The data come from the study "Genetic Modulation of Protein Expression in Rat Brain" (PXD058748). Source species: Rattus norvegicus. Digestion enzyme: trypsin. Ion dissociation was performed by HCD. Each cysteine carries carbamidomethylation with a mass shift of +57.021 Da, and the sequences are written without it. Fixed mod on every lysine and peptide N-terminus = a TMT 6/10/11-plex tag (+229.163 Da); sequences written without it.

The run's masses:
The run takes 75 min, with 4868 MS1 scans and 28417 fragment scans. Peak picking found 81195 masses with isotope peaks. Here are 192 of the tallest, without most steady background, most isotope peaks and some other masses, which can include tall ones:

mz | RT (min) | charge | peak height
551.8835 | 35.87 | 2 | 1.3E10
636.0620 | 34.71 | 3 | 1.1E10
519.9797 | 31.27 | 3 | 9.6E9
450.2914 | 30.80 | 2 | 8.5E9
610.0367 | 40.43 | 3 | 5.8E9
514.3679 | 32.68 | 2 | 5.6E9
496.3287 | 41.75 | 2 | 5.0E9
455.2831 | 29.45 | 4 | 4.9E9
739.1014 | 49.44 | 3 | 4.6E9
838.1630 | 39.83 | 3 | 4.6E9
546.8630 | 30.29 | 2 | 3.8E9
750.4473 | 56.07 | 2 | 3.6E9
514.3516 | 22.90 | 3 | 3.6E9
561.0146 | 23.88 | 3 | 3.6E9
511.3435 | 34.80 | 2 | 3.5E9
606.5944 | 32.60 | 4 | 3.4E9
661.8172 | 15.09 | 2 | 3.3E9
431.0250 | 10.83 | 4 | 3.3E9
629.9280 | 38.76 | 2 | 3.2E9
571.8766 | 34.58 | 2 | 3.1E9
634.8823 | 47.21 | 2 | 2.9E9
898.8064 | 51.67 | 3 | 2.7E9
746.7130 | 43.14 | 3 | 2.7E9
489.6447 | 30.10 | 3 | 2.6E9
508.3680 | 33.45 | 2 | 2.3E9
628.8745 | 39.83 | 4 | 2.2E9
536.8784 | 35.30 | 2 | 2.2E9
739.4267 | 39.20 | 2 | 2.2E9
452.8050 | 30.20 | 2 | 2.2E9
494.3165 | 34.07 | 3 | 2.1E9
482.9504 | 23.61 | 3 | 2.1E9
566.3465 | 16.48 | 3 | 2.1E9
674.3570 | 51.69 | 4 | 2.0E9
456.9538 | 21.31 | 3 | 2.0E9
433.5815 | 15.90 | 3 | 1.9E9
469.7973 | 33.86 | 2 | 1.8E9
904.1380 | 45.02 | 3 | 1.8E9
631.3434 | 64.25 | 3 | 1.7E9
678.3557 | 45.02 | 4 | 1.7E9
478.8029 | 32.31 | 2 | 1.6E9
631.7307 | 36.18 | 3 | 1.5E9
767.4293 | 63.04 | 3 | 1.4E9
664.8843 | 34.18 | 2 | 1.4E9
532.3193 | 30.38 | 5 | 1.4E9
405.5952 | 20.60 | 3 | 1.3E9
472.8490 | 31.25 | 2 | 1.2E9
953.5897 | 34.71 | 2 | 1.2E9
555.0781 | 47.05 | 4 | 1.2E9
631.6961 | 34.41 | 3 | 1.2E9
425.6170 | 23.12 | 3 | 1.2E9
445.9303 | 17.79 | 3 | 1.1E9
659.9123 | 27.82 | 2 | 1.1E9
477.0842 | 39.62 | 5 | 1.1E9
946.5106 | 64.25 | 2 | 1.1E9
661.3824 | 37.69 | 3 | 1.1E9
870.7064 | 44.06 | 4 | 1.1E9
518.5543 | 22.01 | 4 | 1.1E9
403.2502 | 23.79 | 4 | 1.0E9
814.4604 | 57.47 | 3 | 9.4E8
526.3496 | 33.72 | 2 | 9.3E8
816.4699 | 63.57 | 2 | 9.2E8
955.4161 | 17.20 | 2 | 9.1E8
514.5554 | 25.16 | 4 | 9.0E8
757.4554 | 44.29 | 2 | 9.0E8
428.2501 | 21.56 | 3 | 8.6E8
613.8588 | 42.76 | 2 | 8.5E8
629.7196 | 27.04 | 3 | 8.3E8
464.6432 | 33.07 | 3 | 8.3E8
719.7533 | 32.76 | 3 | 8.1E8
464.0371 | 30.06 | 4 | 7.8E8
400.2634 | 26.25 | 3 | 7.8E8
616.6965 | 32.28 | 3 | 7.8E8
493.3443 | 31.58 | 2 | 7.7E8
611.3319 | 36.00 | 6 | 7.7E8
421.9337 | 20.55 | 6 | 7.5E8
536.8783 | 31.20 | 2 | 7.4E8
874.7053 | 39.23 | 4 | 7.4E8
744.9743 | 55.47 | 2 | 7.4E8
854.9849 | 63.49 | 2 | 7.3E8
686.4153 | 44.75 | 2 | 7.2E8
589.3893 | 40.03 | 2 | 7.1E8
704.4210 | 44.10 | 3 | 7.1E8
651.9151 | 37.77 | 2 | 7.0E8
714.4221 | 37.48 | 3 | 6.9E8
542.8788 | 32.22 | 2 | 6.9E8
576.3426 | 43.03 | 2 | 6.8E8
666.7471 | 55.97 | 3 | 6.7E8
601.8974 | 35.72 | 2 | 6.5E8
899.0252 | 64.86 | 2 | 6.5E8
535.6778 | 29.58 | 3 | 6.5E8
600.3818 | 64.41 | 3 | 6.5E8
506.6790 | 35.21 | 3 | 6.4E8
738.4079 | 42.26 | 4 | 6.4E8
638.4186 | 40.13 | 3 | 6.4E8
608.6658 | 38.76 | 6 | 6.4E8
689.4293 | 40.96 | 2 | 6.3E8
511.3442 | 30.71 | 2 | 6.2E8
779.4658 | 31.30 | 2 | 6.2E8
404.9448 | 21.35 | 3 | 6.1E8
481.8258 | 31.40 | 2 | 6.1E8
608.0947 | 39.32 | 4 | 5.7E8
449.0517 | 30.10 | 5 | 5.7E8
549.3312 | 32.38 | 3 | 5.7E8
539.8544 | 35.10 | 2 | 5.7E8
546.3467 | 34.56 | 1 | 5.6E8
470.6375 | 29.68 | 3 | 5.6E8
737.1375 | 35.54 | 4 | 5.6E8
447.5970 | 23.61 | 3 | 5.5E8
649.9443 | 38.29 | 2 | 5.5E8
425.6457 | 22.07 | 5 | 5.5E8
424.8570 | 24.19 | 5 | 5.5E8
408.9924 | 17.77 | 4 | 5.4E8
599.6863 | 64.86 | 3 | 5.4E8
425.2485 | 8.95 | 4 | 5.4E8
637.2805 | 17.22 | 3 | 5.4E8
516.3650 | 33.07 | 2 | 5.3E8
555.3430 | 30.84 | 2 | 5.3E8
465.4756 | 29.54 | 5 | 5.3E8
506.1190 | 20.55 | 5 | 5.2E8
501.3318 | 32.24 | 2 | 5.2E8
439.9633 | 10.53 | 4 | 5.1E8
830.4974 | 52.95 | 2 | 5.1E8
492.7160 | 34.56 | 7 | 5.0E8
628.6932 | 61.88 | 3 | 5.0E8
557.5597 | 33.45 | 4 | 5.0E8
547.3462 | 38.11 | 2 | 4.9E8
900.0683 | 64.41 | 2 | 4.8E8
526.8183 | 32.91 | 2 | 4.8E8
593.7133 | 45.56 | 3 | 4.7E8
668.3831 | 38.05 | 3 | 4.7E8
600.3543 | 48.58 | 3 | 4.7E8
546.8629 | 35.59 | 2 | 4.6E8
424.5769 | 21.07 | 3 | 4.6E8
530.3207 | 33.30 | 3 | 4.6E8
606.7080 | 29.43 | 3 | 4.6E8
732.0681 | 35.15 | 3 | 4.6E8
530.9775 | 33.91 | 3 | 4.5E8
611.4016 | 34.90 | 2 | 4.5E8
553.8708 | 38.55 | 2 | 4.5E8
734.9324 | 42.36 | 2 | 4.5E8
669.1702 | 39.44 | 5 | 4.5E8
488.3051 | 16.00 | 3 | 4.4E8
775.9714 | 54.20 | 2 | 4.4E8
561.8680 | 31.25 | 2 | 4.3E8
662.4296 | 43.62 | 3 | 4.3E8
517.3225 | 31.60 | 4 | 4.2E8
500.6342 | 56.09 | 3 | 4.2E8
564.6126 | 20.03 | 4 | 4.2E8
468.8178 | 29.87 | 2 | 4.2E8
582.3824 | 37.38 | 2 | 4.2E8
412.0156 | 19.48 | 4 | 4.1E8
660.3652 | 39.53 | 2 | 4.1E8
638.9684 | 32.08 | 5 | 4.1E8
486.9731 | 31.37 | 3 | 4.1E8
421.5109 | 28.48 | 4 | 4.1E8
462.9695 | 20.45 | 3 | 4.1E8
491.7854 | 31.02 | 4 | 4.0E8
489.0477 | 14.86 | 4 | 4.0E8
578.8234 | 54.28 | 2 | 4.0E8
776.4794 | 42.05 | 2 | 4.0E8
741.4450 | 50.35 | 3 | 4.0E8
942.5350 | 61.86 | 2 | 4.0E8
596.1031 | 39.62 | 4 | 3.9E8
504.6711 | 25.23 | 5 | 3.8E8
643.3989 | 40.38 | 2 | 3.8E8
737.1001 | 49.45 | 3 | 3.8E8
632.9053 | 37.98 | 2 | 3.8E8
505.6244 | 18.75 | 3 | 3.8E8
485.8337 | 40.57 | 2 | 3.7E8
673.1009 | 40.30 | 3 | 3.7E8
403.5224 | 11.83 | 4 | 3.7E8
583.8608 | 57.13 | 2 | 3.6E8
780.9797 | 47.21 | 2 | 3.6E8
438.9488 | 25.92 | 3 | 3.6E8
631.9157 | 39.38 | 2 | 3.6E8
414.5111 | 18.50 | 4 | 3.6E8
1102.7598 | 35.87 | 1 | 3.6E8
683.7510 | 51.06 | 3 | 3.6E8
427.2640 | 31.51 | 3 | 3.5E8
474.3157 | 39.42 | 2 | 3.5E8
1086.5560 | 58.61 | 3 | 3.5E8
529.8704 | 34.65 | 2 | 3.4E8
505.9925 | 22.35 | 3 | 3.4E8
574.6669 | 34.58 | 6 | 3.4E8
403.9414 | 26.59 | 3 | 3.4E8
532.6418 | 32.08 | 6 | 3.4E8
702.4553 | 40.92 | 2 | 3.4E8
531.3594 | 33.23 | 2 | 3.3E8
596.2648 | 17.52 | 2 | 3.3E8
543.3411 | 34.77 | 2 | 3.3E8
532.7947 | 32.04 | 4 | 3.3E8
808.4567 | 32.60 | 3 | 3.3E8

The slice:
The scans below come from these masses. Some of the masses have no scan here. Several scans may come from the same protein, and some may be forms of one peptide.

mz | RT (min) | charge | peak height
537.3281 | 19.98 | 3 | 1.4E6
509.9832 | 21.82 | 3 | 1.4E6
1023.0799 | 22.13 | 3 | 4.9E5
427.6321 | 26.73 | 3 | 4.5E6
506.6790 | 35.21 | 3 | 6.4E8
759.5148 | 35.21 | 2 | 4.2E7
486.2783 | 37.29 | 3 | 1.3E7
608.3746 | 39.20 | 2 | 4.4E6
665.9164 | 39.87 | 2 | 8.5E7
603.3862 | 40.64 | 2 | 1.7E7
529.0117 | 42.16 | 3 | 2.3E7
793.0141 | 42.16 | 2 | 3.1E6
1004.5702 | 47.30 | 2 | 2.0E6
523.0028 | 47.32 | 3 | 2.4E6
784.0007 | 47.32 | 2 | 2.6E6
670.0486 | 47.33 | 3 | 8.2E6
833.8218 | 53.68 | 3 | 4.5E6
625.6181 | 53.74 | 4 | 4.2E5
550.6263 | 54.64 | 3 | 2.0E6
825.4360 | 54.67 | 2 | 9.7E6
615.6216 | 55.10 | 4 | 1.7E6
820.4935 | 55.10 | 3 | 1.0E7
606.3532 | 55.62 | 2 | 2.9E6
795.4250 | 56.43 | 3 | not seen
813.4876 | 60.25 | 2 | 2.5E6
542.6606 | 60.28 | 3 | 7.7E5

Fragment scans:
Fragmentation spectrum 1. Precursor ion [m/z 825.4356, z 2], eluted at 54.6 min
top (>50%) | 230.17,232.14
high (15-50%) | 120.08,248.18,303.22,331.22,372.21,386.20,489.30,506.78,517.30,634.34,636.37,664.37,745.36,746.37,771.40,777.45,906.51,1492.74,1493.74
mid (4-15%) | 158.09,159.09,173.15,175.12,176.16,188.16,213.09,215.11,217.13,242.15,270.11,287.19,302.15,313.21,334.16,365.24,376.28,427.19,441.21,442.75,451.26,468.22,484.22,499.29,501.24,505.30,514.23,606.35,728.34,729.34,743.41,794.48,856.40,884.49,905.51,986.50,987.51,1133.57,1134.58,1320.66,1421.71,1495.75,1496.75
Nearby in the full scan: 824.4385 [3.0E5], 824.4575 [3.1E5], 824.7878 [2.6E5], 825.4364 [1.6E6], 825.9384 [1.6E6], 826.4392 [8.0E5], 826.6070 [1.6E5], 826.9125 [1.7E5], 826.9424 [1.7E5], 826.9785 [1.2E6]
Proposed sequence: TWFLQPFGPDGR - 0.99
Protein: Thrombospondin type-1 domain-containing protein 7A (Thsd7a, F1MA97)
Annotated peaks:
120.08 imm. F
158.09 y1-17
159.09 imm. W
175.12 y1
213.09 internal PD
215.11 y2-17
230.17 intact tag
232.14 y2
242.15 internal LQ
270.11 internal GPD
302.15 internal PFG
303.22 a1
331.22 b1
334.16 internal WF
427.19 y4-17
484.22 y5-17
489.30 a2
499.29 b2-18
501.24 y5
514.23 internal PFGPD
517.30 b2
636.37 a3
664.37 b3
728.34 y7-17
745.36 y7
777.45 b4
856.40 y8-17
905.51 b5
986.50 y9
987.51 y9 M+1
1133.57 y10

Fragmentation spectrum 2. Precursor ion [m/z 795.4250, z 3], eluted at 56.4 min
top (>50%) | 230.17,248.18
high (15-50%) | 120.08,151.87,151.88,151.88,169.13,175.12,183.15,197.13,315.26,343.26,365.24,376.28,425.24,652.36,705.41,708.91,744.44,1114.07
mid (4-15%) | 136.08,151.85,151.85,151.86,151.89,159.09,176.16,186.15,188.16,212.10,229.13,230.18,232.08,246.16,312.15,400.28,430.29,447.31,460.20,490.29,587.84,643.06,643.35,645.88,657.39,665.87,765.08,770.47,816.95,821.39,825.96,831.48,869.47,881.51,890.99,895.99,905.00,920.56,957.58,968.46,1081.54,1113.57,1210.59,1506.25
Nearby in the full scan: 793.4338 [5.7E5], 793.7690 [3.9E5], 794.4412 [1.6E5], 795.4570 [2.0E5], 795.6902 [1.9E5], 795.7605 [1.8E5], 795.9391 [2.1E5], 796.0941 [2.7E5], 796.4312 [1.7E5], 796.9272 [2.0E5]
Proposed sequence: LGFTGLRAEELFSSAVCAAR - 0.99
Protein: Chronophin (Pdxp, Q8VD52)
Annotated peaks:
120.08 imm. F
175.12 y1
229.13 y2-17
230.17 intact tag
246.16 y2
315.26 a1
343.26 b1
400.28 b2
460.20 y4-17
587.84 b9^2
652.36 b10^2
705.41 b5
708.91 b11^2
816.95 b13-18^2
821.39 y8
825.96 b13^2
869.47 b14^2
895.99 b15-18^2
905.00 b15^2
957.58 b7-17
968.46 y9
1081.54 y10
1210.59 y11

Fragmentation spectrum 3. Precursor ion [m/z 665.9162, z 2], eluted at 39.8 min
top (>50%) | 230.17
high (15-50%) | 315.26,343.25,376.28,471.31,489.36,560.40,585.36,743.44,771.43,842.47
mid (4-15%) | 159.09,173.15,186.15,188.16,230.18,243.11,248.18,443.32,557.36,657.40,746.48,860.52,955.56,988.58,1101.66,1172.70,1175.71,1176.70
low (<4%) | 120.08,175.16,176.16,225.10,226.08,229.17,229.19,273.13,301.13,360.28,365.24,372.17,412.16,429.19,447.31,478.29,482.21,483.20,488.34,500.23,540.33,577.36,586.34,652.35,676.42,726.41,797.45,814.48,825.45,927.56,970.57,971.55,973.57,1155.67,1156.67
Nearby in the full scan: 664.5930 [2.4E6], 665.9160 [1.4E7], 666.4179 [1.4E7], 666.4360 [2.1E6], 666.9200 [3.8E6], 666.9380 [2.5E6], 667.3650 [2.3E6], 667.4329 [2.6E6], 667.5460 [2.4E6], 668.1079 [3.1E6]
Proposed sequence: LQNWALK - 0.99
Protein: Guanidinoacetate N-methyltransferase (Gamt, P10868)
Annotated peaks:
159.09 imm. W
230.17 intact tag
243.11 internal QN
273.13 internal NW-28
301.13 internal NW
315.26 a1
343.25 b1
372.17 internal NWA
376.28 y1
429.19 internal QNW
443.32 a2
471.31 b2
489.36 y2
500.23 internal QNWA
557.36 a3
560.40 y3
585.36 b3
657.40 precursor-17^2
743.44 a4
746.48 y4
771.43 b4
814.48 a5
825.45 b5-17
842.47 b5
860.52 y5
927.56 a6
955.56 b6
971.55 y6-17
988.58 y6

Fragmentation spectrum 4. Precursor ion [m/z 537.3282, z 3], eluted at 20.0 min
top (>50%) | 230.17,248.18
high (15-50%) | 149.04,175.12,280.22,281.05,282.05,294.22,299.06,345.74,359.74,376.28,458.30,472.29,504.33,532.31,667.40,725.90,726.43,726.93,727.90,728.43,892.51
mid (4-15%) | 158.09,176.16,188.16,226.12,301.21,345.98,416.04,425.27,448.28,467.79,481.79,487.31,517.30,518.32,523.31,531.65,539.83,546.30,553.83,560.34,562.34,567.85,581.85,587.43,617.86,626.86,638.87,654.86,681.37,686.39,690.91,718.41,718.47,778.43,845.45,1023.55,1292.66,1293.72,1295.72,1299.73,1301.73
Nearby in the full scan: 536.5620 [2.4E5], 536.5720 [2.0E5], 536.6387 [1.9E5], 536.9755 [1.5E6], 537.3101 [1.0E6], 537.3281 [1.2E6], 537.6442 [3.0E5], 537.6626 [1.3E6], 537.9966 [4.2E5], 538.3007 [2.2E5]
Proposed sequence: KMPQYQK - 0.98
Protein: Syntaxin-binding protein 1 (Stxbp1, P61765) (or a close relative)
Annotated peaks:
230.17 intact tag
294.22 b1^2
359.74 b2^2
376.28 y1
472.29 b4^2
487.31 y2-17
504.33 y2
531.65 precursor-17^3
553.83 b5^2
587.43 b1
617.86 b6^2
667.40 y3
718.47 b2
778.43 y4-17
892.51 y5
1023.55 y6

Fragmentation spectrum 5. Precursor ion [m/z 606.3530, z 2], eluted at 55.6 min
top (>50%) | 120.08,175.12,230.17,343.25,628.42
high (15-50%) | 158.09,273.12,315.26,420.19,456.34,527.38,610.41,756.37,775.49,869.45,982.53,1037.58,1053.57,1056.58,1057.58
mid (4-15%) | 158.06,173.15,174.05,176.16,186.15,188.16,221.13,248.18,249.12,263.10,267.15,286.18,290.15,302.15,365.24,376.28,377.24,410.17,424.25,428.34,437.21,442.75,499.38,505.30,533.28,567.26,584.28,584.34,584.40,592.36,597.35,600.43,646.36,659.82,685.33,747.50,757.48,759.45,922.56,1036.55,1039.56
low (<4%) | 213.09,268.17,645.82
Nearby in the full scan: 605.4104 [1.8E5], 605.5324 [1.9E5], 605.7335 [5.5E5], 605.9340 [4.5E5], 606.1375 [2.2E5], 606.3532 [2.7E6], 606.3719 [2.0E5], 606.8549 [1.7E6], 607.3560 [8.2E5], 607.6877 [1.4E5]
Proposed sequence: LLATFFDR - 0.99
Protein: Nucleus accumbens-associated protein 2 (Nacc2, Q562B4)
Annotated peaks:
120.08 imm. F
158.09 y1-17
175.12 y1
221.13 internal TF-28
230.17 intact tag
249.12 internal TF
263.10 internal FD
268.17 internal LAT-18
273.12 y2-17
286.18 internal LAT
290.15 y2
315.26 a1
343.25 b1
410.17 internal FFD
420.19 y3-17
428.34 a2
437.21 y3
456.34 b2
499.38 a3
527.38 b3
567.26 y4-17
584.28 y4
597.35 precursor-18^2
600.43 a4
610.41 b4-18
628.42 b4
685.33 y5
747.50 a5
756.37 y6
757.48 b5-18
775.49 b5
869.45 y7
922.56 b6
1037.58 b7

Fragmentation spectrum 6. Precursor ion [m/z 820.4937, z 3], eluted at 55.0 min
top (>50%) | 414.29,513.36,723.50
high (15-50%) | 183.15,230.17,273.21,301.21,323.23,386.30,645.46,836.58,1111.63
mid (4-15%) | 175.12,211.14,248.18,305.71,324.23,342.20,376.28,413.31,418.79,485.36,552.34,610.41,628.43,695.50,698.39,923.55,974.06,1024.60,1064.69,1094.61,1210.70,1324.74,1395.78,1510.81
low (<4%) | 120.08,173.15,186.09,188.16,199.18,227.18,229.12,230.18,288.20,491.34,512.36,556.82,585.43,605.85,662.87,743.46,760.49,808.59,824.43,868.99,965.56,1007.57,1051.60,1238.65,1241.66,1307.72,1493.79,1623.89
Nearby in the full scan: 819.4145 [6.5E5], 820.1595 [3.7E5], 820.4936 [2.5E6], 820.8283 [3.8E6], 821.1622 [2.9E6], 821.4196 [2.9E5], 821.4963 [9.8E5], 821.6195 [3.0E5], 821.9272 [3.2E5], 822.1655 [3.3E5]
Proposed sequence: AIVPILLDANVSTYDKIR - 0.99
Protein: Syntaxin-binding protein 1 (Stxbp1, P61765)
Annotated peaks:
175.12 y1
183.15 internal PI-28
186.09 internal AN
199.18 internal IL-28
211.14 internal PI
227.18 internal IL
229.12 internal LD
230.17 intact tag
273.21 a1
288.20 y2
301.21 b1
323.23 y3^2
324.23 internal PIL
342.20 internal LLD
386.30 a2
414.29 b2
485.36 a3
513.36 b3
552.34 internal PILLD
605.85 y8^2
610.41 b4
628.43 y3-17
645.46 y3
662.87 y9^2
695.50 a5
698.39 y10^2
723.50 b5
743.46 y4-17
760.49 y4
808.59 a6
836.58 b6
868.99 y13^2
923.55 y5
974.06 y15^2
1007.57 y6-17
1024.60 y6
1064.69 b8
1094.61 y7-17
1111.63 y7
1210.70 y8
1307.72 y9-17
1324.74 y9
1395.78 y10
1493.79 y11-17
1510.81 y11
1623.89 y12

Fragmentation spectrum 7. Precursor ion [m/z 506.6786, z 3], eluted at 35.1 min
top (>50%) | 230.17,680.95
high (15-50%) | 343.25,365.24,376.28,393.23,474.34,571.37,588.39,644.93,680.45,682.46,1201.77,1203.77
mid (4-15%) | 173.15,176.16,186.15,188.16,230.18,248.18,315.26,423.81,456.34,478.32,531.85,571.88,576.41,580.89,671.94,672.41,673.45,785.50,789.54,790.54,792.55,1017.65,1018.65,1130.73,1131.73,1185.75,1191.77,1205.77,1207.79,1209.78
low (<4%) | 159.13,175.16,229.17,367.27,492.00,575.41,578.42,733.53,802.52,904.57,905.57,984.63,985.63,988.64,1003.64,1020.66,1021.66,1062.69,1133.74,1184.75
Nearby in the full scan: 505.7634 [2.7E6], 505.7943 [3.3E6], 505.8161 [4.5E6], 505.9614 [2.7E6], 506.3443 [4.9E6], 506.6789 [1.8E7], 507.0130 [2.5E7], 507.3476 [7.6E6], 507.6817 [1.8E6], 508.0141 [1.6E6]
Proposed sequence: LLDTLKK - 0.99
Protein: Syntaxin-binding protein 1 (Stxbp1, P61765)
Annotated peaks:
230.17 intact tag
315.26 a1
343.25 b1
367.27 y2^2
376.28 y1
423.81 y3^2
456.34 b2
474.34 y4^2
531.85 y5^2
571.37 b3
571.88 b6^2
588.39 y6^2
672.41 b4
733.53 y2
785.50 b5
1062.69 y5

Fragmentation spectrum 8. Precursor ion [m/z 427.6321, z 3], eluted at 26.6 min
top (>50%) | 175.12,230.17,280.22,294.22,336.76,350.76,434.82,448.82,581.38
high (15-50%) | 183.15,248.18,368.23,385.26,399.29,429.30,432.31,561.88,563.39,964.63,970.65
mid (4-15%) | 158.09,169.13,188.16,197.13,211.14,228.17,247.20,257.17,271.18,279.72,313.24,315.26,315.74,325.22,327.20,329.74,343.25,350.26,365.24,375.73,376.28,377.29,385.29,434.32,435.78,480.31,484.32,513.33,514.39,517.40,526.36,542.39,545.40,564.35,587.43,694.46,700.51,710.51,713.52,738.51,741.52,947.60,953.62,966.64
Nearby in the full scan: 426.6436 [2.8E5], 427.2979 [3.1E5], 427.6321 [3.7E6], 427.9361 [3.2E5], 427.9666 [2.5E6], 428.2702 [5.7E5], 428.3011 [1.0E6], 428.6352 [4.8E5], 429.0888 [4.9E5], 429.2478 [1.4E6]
Proposed sequence: KIPVPLR - 0.99
Protein: Eukaryotic translation initiation factor 2 subunit 3, Y-linked (Eif2s3y, C9WPN6)
Annotated peaks:
158.09 y1-17
175.12 y1
230.17 intact tag
271.18 y2-17
294.22 b1^2
350.76 b2^2
368.23 y3-17
385.26 y3
399.29 b3^2
448.82 b4^2
484.32 y4
564.35 y5-17
581.38 y5
587.43 b1
694.46 y6
700.51 b2

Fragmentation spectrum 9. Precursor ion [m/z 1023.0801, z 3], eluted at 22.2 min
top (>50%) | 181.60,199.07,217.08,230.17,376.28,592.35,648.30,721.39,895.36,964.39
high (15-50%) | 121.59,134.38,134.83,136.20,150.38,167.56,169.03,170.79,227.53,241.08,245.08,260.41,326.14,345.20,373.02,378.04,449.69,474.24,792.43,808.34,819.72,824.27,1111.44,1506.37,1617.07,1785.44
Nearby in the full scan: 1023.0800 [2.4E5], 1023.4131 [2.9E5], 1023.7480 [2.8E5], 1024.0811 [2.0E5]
Proposed sequence: DESSCSSEEDEEDDSESEAETDK - 0.90
Protein: Protein phosphatase 1 regulatory subunit 12A (Ppp1r12a, Q10728)
Annotated peaks:
199.07 internal ES-18
217.08 internal ES
230.17 intact tag
245.08 internal ED
345.20 b1
376.28 y1
474.24 b2
592.35 y3
648.30 b4
721.39 y4
792.43 y5
808.34 b5
895.36 b6
964.39 b7-18
1111.44 b8

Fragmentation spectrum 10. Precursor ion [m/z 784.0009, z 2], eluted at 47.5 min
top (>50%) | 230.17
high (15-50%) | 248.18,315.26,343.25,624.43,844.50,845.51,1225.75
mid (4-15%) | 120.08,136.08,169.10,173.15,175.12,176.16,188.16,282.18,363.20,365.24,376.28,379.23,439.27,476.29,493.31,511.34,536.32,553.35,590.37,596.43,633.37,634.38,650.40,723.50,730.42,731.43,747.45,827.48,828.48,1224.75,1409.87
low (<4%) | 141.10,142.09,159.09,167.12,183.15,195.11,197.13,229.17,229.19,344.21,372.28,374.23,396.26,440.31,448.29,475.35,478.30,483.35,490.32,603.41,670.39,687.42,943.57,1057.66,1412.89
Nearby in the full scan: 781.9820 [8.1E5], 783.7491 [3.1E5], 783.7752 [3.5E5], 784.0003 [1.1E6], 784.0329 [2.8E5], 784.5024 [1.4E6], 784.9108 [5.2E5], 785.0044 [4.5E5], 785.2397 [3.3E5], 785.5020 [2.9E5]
Proposed sequence: LPALVPPPPPALR - 0.99
Protein: Unconventional myosin-XVIIIa (Myo18a, D3ZFD0)
Annotated peaks:
175.12 y1
230.17 intact tag
282.18 internal PAL
315.26 a1
343.25 b1
363.20 internal PPPA
374.23 y7^2
379.23 internal PPAL
439.27 y4-17
440.31 b2
476.29 internal PPPAL
478.30 internal PALVP
483.35 a3
511.34 b3
536.32 y5-17
553.35 y5
596.43 a4
624.43 b4
633.37 y6-17
650.40 y6
723.50 b5
730.42 y7-17
747.45 y7
827.48 y8-17
844.50 y8
943.57 y9
1224.75 y12

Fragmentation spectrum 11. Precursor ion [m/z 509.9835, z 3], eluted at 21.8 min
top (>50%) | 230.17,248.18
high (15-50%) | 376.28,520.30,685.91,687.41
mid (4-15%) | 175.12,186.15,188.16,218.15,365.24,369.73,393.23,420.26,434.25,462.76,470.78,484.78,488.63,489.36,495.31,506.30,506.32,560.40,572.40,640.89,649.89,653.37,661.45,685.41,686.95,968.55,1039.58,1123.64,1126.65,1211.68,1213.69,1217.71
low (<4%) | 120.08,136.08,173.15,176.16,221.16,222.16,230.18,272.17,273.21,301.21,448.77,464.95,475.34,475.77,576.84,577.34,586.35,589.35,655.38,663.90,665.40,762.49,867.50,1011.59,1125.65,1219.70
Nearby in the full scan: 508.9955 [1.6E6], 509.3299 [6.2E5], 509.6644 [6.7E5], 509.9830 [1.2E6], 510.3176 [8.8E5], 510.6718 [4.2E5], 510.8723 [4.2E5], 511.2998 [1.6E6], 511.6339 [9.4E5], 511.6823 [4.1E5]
Proposed sequence: ICPLPGTALK - 0.90
Protein: Integrin subunit alpha V (Itgav, F1LZX9)
Annotated peaks:
230.17 intact tag
376.28 y1
489.36 y2
560.40 y3
661.45 y4
867.50 b6
968.55 b7
1011.59 a8
1039.58 b8

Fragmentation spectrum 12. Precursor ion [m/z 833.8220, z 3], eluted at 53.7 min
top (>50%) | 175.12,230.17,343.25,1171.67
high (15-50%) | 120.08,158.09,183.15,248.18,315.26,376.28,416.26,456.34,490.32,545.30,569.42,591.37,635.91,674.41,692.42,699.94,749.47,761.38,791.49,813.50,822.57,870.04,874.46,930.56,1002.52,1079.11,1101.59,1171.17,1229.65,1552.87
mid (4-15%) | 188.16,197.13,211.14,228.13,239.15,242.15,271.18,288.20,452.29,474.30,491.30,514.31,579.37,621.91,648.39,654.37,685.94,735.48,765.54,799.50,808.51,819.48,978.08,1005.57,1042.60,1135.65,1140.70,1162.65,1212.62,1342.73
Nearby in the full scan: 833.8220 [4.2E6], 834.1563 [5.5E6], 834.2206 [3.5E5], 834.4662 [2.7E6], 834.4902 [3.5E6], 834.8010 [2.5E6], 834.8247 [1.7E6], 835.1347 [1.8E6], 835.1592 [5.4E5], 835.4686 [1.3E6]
Proposed sequence: LFTTVRPLIQVQLSEEQIR - 0.99
Protein: Unconventional myosin-XVIIIa (Myo18a, D3ZFD0)
Annotated peaks:
120.08 imm. F
158.09 y1-17
175.12 y1
183.15 internal PL-28
211.14 internal PL
228.13 internal QV
230.17 intact tag
242.15 internal IQ
271.18 y2-17
288.20 y2
315.26 a1
343.25 b1
416.26 y3
452.29 internal PLIQ
474.30 b6^2
490.32 b2
514.31 b7-17^2
545.30 y4
579.37 b8^2
591.37 b3
635.91 b9^2
674.41 b4-18
692.42 b4
699.94 b10^2
749.47 b11^2
761.38 y6
791.49 b5
813.50 b12^2
870.04 b13^2
874.46 y7
930.56 b6-17
978.08 b15^2
1002.52 y8
1005.57 y17^2
1042.60 b16^2
1079.11 y18^2
1101.59 y9
1140.70 b8-17
1212.62 y10-17
1229.65 y10
1342.73 y11
1552.87 y13
Looks chimeric with: LILPVGPAGGNQMLEQYDK [z=3] - y1 376.28, b2 456.34, y2 491.30, b3 569.42, y3 654.37, b5 765.54, b6 822.57

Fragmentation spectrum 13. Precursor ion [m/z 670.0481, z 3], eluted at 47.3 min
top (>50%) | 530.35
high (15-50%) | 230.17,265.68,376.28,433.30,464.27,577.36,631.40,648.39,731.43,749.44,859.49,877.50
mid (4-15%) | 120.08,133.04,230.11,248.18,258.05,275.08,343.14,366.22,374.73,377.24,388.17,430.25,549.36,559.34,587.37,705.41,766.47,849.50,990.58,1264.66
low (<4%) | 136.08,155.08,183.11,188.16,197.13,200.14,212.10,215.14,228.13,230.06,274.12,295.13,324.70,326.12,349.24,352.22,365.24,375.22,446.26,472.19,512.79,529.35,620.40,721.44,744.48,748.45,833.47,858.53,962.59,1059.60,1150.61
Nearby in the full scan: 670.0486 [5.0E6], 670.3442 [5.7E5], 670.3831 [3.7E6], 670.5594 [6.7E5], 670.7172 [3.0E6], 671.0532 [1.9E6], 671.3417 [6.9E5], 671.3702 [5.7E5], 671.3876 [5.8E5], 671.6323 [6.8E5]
Proposed sequence: FSIATQICNITPGK - 0.99
Protein: Kininogen-1 (Kng1, P08934)
Annotated peaks:
120.08 imm. F
133.04 imm. C(cam)
155.08 internal PG
197.13 internal IT-18
200.14 internal NI-28
212.10 internal TQ-18
215.14 internal IT
228.13 internal NI
230.11 internal TQ
230.17 intact tag
265.68 y3^2
274.12 internal IC
275.08 internal CN
349.24 a1
376.28 y1
377.24 b1
388.17 internal ICN
433.30 y2
446.26 b2-18
464.27 b2
530.35 y3
549.36 a3
559.34 b3-18
577.36 b3
620.40 a4
631.40 y4
648.39 b4
721.44 a5
731.43 b5-18
744.48 y5
749.44 b5
849.50 a6
858.53 y6
859.49 b6-18
877.50 b6
962.59 a7
990.58 b7
1150.61 b8
1264.66 b9

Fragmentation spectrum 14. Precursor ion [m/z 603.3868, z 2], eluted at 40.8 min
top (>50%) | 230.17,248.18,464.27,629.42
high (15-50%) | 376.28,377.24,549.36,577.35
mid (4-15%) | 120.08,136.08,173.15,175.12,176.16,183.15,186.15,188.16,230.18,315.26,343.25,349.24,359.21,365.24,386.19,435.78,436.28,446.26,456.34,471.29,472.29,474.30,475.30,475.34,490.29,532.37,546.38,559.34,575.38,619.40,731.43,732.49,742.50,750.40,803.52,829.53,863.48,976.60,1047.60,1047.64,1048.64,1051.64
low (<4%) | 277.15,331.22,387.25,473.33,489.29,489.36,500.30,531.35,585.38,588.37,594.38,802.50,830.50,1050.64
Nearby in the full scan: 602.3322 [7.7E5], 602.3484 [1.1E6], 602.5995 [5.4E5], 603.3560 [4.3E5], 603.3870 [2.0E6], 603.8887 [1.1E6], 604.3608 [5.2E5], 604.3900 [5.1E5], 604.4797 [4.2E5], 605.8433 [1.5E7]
Proposed sequence: FSIPGVK - 0.99
Protein: AHNAK nucleoprotein (Ahnak, A0ABK0LFP9)
Annotated peaks:
120.08 imm. F
230.17 intact tag
349.24 a1
376.28 y1
377.24 b1
436.28 a2
446.26 b2-18
464.27 b2
475.34 y2
532.37 y3
549.36 a3
559.34 b3-18
577.35 b3
594.38 precursor-18^2
629.42 y4
731.43 b5
742.50 y5
802.50 a6
829.53 y6
830.50 b6

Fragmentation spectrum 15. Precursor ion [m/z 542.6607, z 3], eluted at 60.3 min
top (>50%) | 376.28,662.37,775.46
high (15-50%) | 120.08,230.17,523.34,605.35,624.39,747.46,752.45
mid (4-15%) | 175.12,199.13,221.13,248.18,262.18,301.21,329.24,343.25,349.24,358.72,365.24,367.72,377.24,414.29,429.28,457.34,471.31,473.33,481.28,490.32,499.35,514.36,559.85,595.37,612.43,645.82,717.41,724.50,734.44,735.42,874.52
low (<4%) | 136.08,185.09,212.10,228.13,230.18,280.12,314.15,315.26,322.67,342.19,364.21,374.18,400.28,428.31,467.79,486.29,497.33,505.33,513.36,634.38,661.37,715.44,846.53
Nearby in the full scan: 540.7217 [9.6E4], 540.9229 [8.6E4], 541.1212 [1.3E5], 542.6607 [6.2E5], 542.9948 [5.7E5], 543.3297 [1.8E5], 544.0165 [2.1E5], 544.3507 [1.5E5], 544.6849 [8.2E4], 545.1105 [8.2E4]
Proposed sequence: FLDGLVQTFK - 0.99
Protein: protein-tyrosine-phosphatase (Ptpn3, A0ABK0L0K4)
Annotated peaks:
120.08 imm. F
228.13 internal VQ
230.17 intact tag
262.18 y2^2
349.24 a1
367.72 y4-18^2
376.28 y1
377.24 b1
490.32 b2
505.33 y2-18
523.34 y2
605.35 b3
624.39 y3
634.38 a4
662.37 b4
734.44 y4-18
735.42 y4-17
747.46 a5
752.45 y4
775.46 b5
846.53 a6
874.52 b6

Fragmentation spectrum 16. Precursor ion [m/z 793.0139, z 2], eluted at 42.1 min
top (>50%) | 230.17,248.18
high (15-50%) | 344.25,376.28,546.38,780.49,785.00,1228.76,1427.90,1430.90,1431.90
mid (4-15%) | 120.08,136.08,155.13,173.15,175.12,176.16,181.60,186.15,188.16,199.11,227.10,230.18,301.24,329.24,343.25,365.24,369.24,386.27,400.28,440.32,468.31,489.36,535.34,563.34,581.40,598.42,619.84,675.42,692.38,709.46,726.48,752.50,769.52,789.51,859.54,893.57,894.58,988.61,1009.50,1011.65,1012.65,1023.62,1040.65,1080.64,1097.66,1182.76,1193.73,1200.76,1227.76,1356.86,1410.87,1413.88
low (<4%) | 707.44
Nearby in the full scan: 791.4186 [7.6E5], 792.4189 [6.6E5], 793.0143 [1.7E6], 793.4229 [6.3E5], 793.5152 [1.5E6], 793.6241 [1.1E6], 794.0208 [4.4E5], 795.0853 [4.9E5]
Proposed sequence: RVLQALEGLK - 0.99
Protein: Small ribosomal subunit protein eS19 (Rps19, P17074)
Annotated peaks:
230.17 intact tag
376.28 y1
386.27 b1
468.31 b2-17
489.36 y2
546.38 y3
581.40 b3-17
598.42 b3
675.42 y4
709.46 b4-17
726.48 b4
780.49 b5-17
859.54 y6
893.57 b6-17
894.58 b6-17 M+1

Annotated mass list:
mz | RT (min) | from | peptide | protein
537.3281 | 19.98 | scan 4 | KMPQYQK | Stxbp1 (or a close relative)
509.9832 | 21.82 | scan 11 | ICPLPGTALK | Itgav
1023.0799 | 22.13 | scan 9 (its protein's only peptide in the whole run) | DESSCSSEEDEEDDSESEAETDK | Ppp1r12a (rests on one peptide)
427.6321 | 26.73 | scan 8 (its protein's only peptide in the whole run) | KIPVPLR | Eif2s3y (rests on one peptide)
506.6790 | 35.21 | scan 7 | LLDTLKK | Stxbp1
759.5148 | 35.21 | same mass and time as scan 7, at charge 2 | LLDTLKK | Stxbp1
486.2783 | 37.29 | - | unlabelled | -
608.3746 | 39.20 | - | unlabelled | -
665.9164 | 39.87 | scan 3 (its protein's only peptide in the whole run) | LQNWALK | Gamt (rests on one peptide)
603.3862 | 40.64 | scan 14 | FSIPGVK | Ahnak
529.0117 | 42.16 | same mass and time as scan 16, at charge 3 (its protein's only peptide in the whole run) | RVLQALEGLK | Rps19 (rests on one peptide)
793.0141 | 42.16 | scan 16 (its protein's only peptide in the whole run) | RVLQALEGLK | Rps19 (rests on one peptide)
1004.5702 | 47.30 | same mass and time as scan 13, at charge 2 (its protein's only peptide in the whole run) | FSIATQICNITPGK | Kng1 (rests on one peptide)
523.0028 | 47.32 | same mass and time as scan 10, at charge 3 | LPALVPPPPPALR | Myo18a
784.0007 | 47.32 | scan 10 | LPALVPPPPPALR | Myo18a
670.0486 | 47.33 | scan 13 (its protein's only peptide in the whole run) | FSIATQICNITPGK | Kng1 (rests on one peptide)
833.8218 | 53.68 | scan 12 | LFTTVRPLIQVQLSEEQIR | Myo18a
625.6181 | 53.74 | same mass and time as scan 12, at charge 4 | LFTTVRPLIQVQLSEEQIR | Myo18a
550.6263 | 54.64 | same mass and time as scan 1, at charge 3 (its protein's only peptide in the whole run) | TWFLQPFGPDGR | Thsd7a (rests on one peptide)
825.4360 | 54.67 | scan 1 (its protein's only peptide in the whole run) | TWFLQPFGPDGR | Thsd7a (rests on one peptide)
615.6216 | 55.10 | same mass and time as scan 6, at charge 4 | AIVPILLDANVSTYDKIR | Stxbp1
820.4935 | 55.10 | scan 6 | AIVPILLDANVSTYDKIR | Stxbp1
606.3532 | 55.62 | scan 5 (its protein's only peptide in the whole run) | LLATFFDR | Nacc2 (rests on one peptide)
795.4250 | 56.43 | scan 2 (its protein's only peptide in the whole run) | LGFTGLRAEELFSSAVCAAR | Pdxp (rests on one peptide)
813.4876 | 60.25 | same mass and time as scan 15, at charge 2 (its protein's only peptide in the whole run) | FLDGLVQTFK | Ptpn3 (rests on one peptide)
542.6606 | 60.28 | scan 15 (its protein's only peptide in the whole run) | FLDGLVQTFK | Ptpn3 (rests on one peptide)

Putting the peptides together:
- Scans 4, 6 and 7: 3 peptides of Syntaxin-binding protein 1 (Stxbp1, P61765). These scans cover residues 333-339, 389-406 and 578-584 of its 594 residues. 1 of the peptides could also come from a close relative.
- Scans 10 and 12: 2 peptides of Unconventional myosin-XVIIIa (Myo18a, D3ZFD0). These scans cover residues 207-219 and 1229-1247 of its 2044 residues.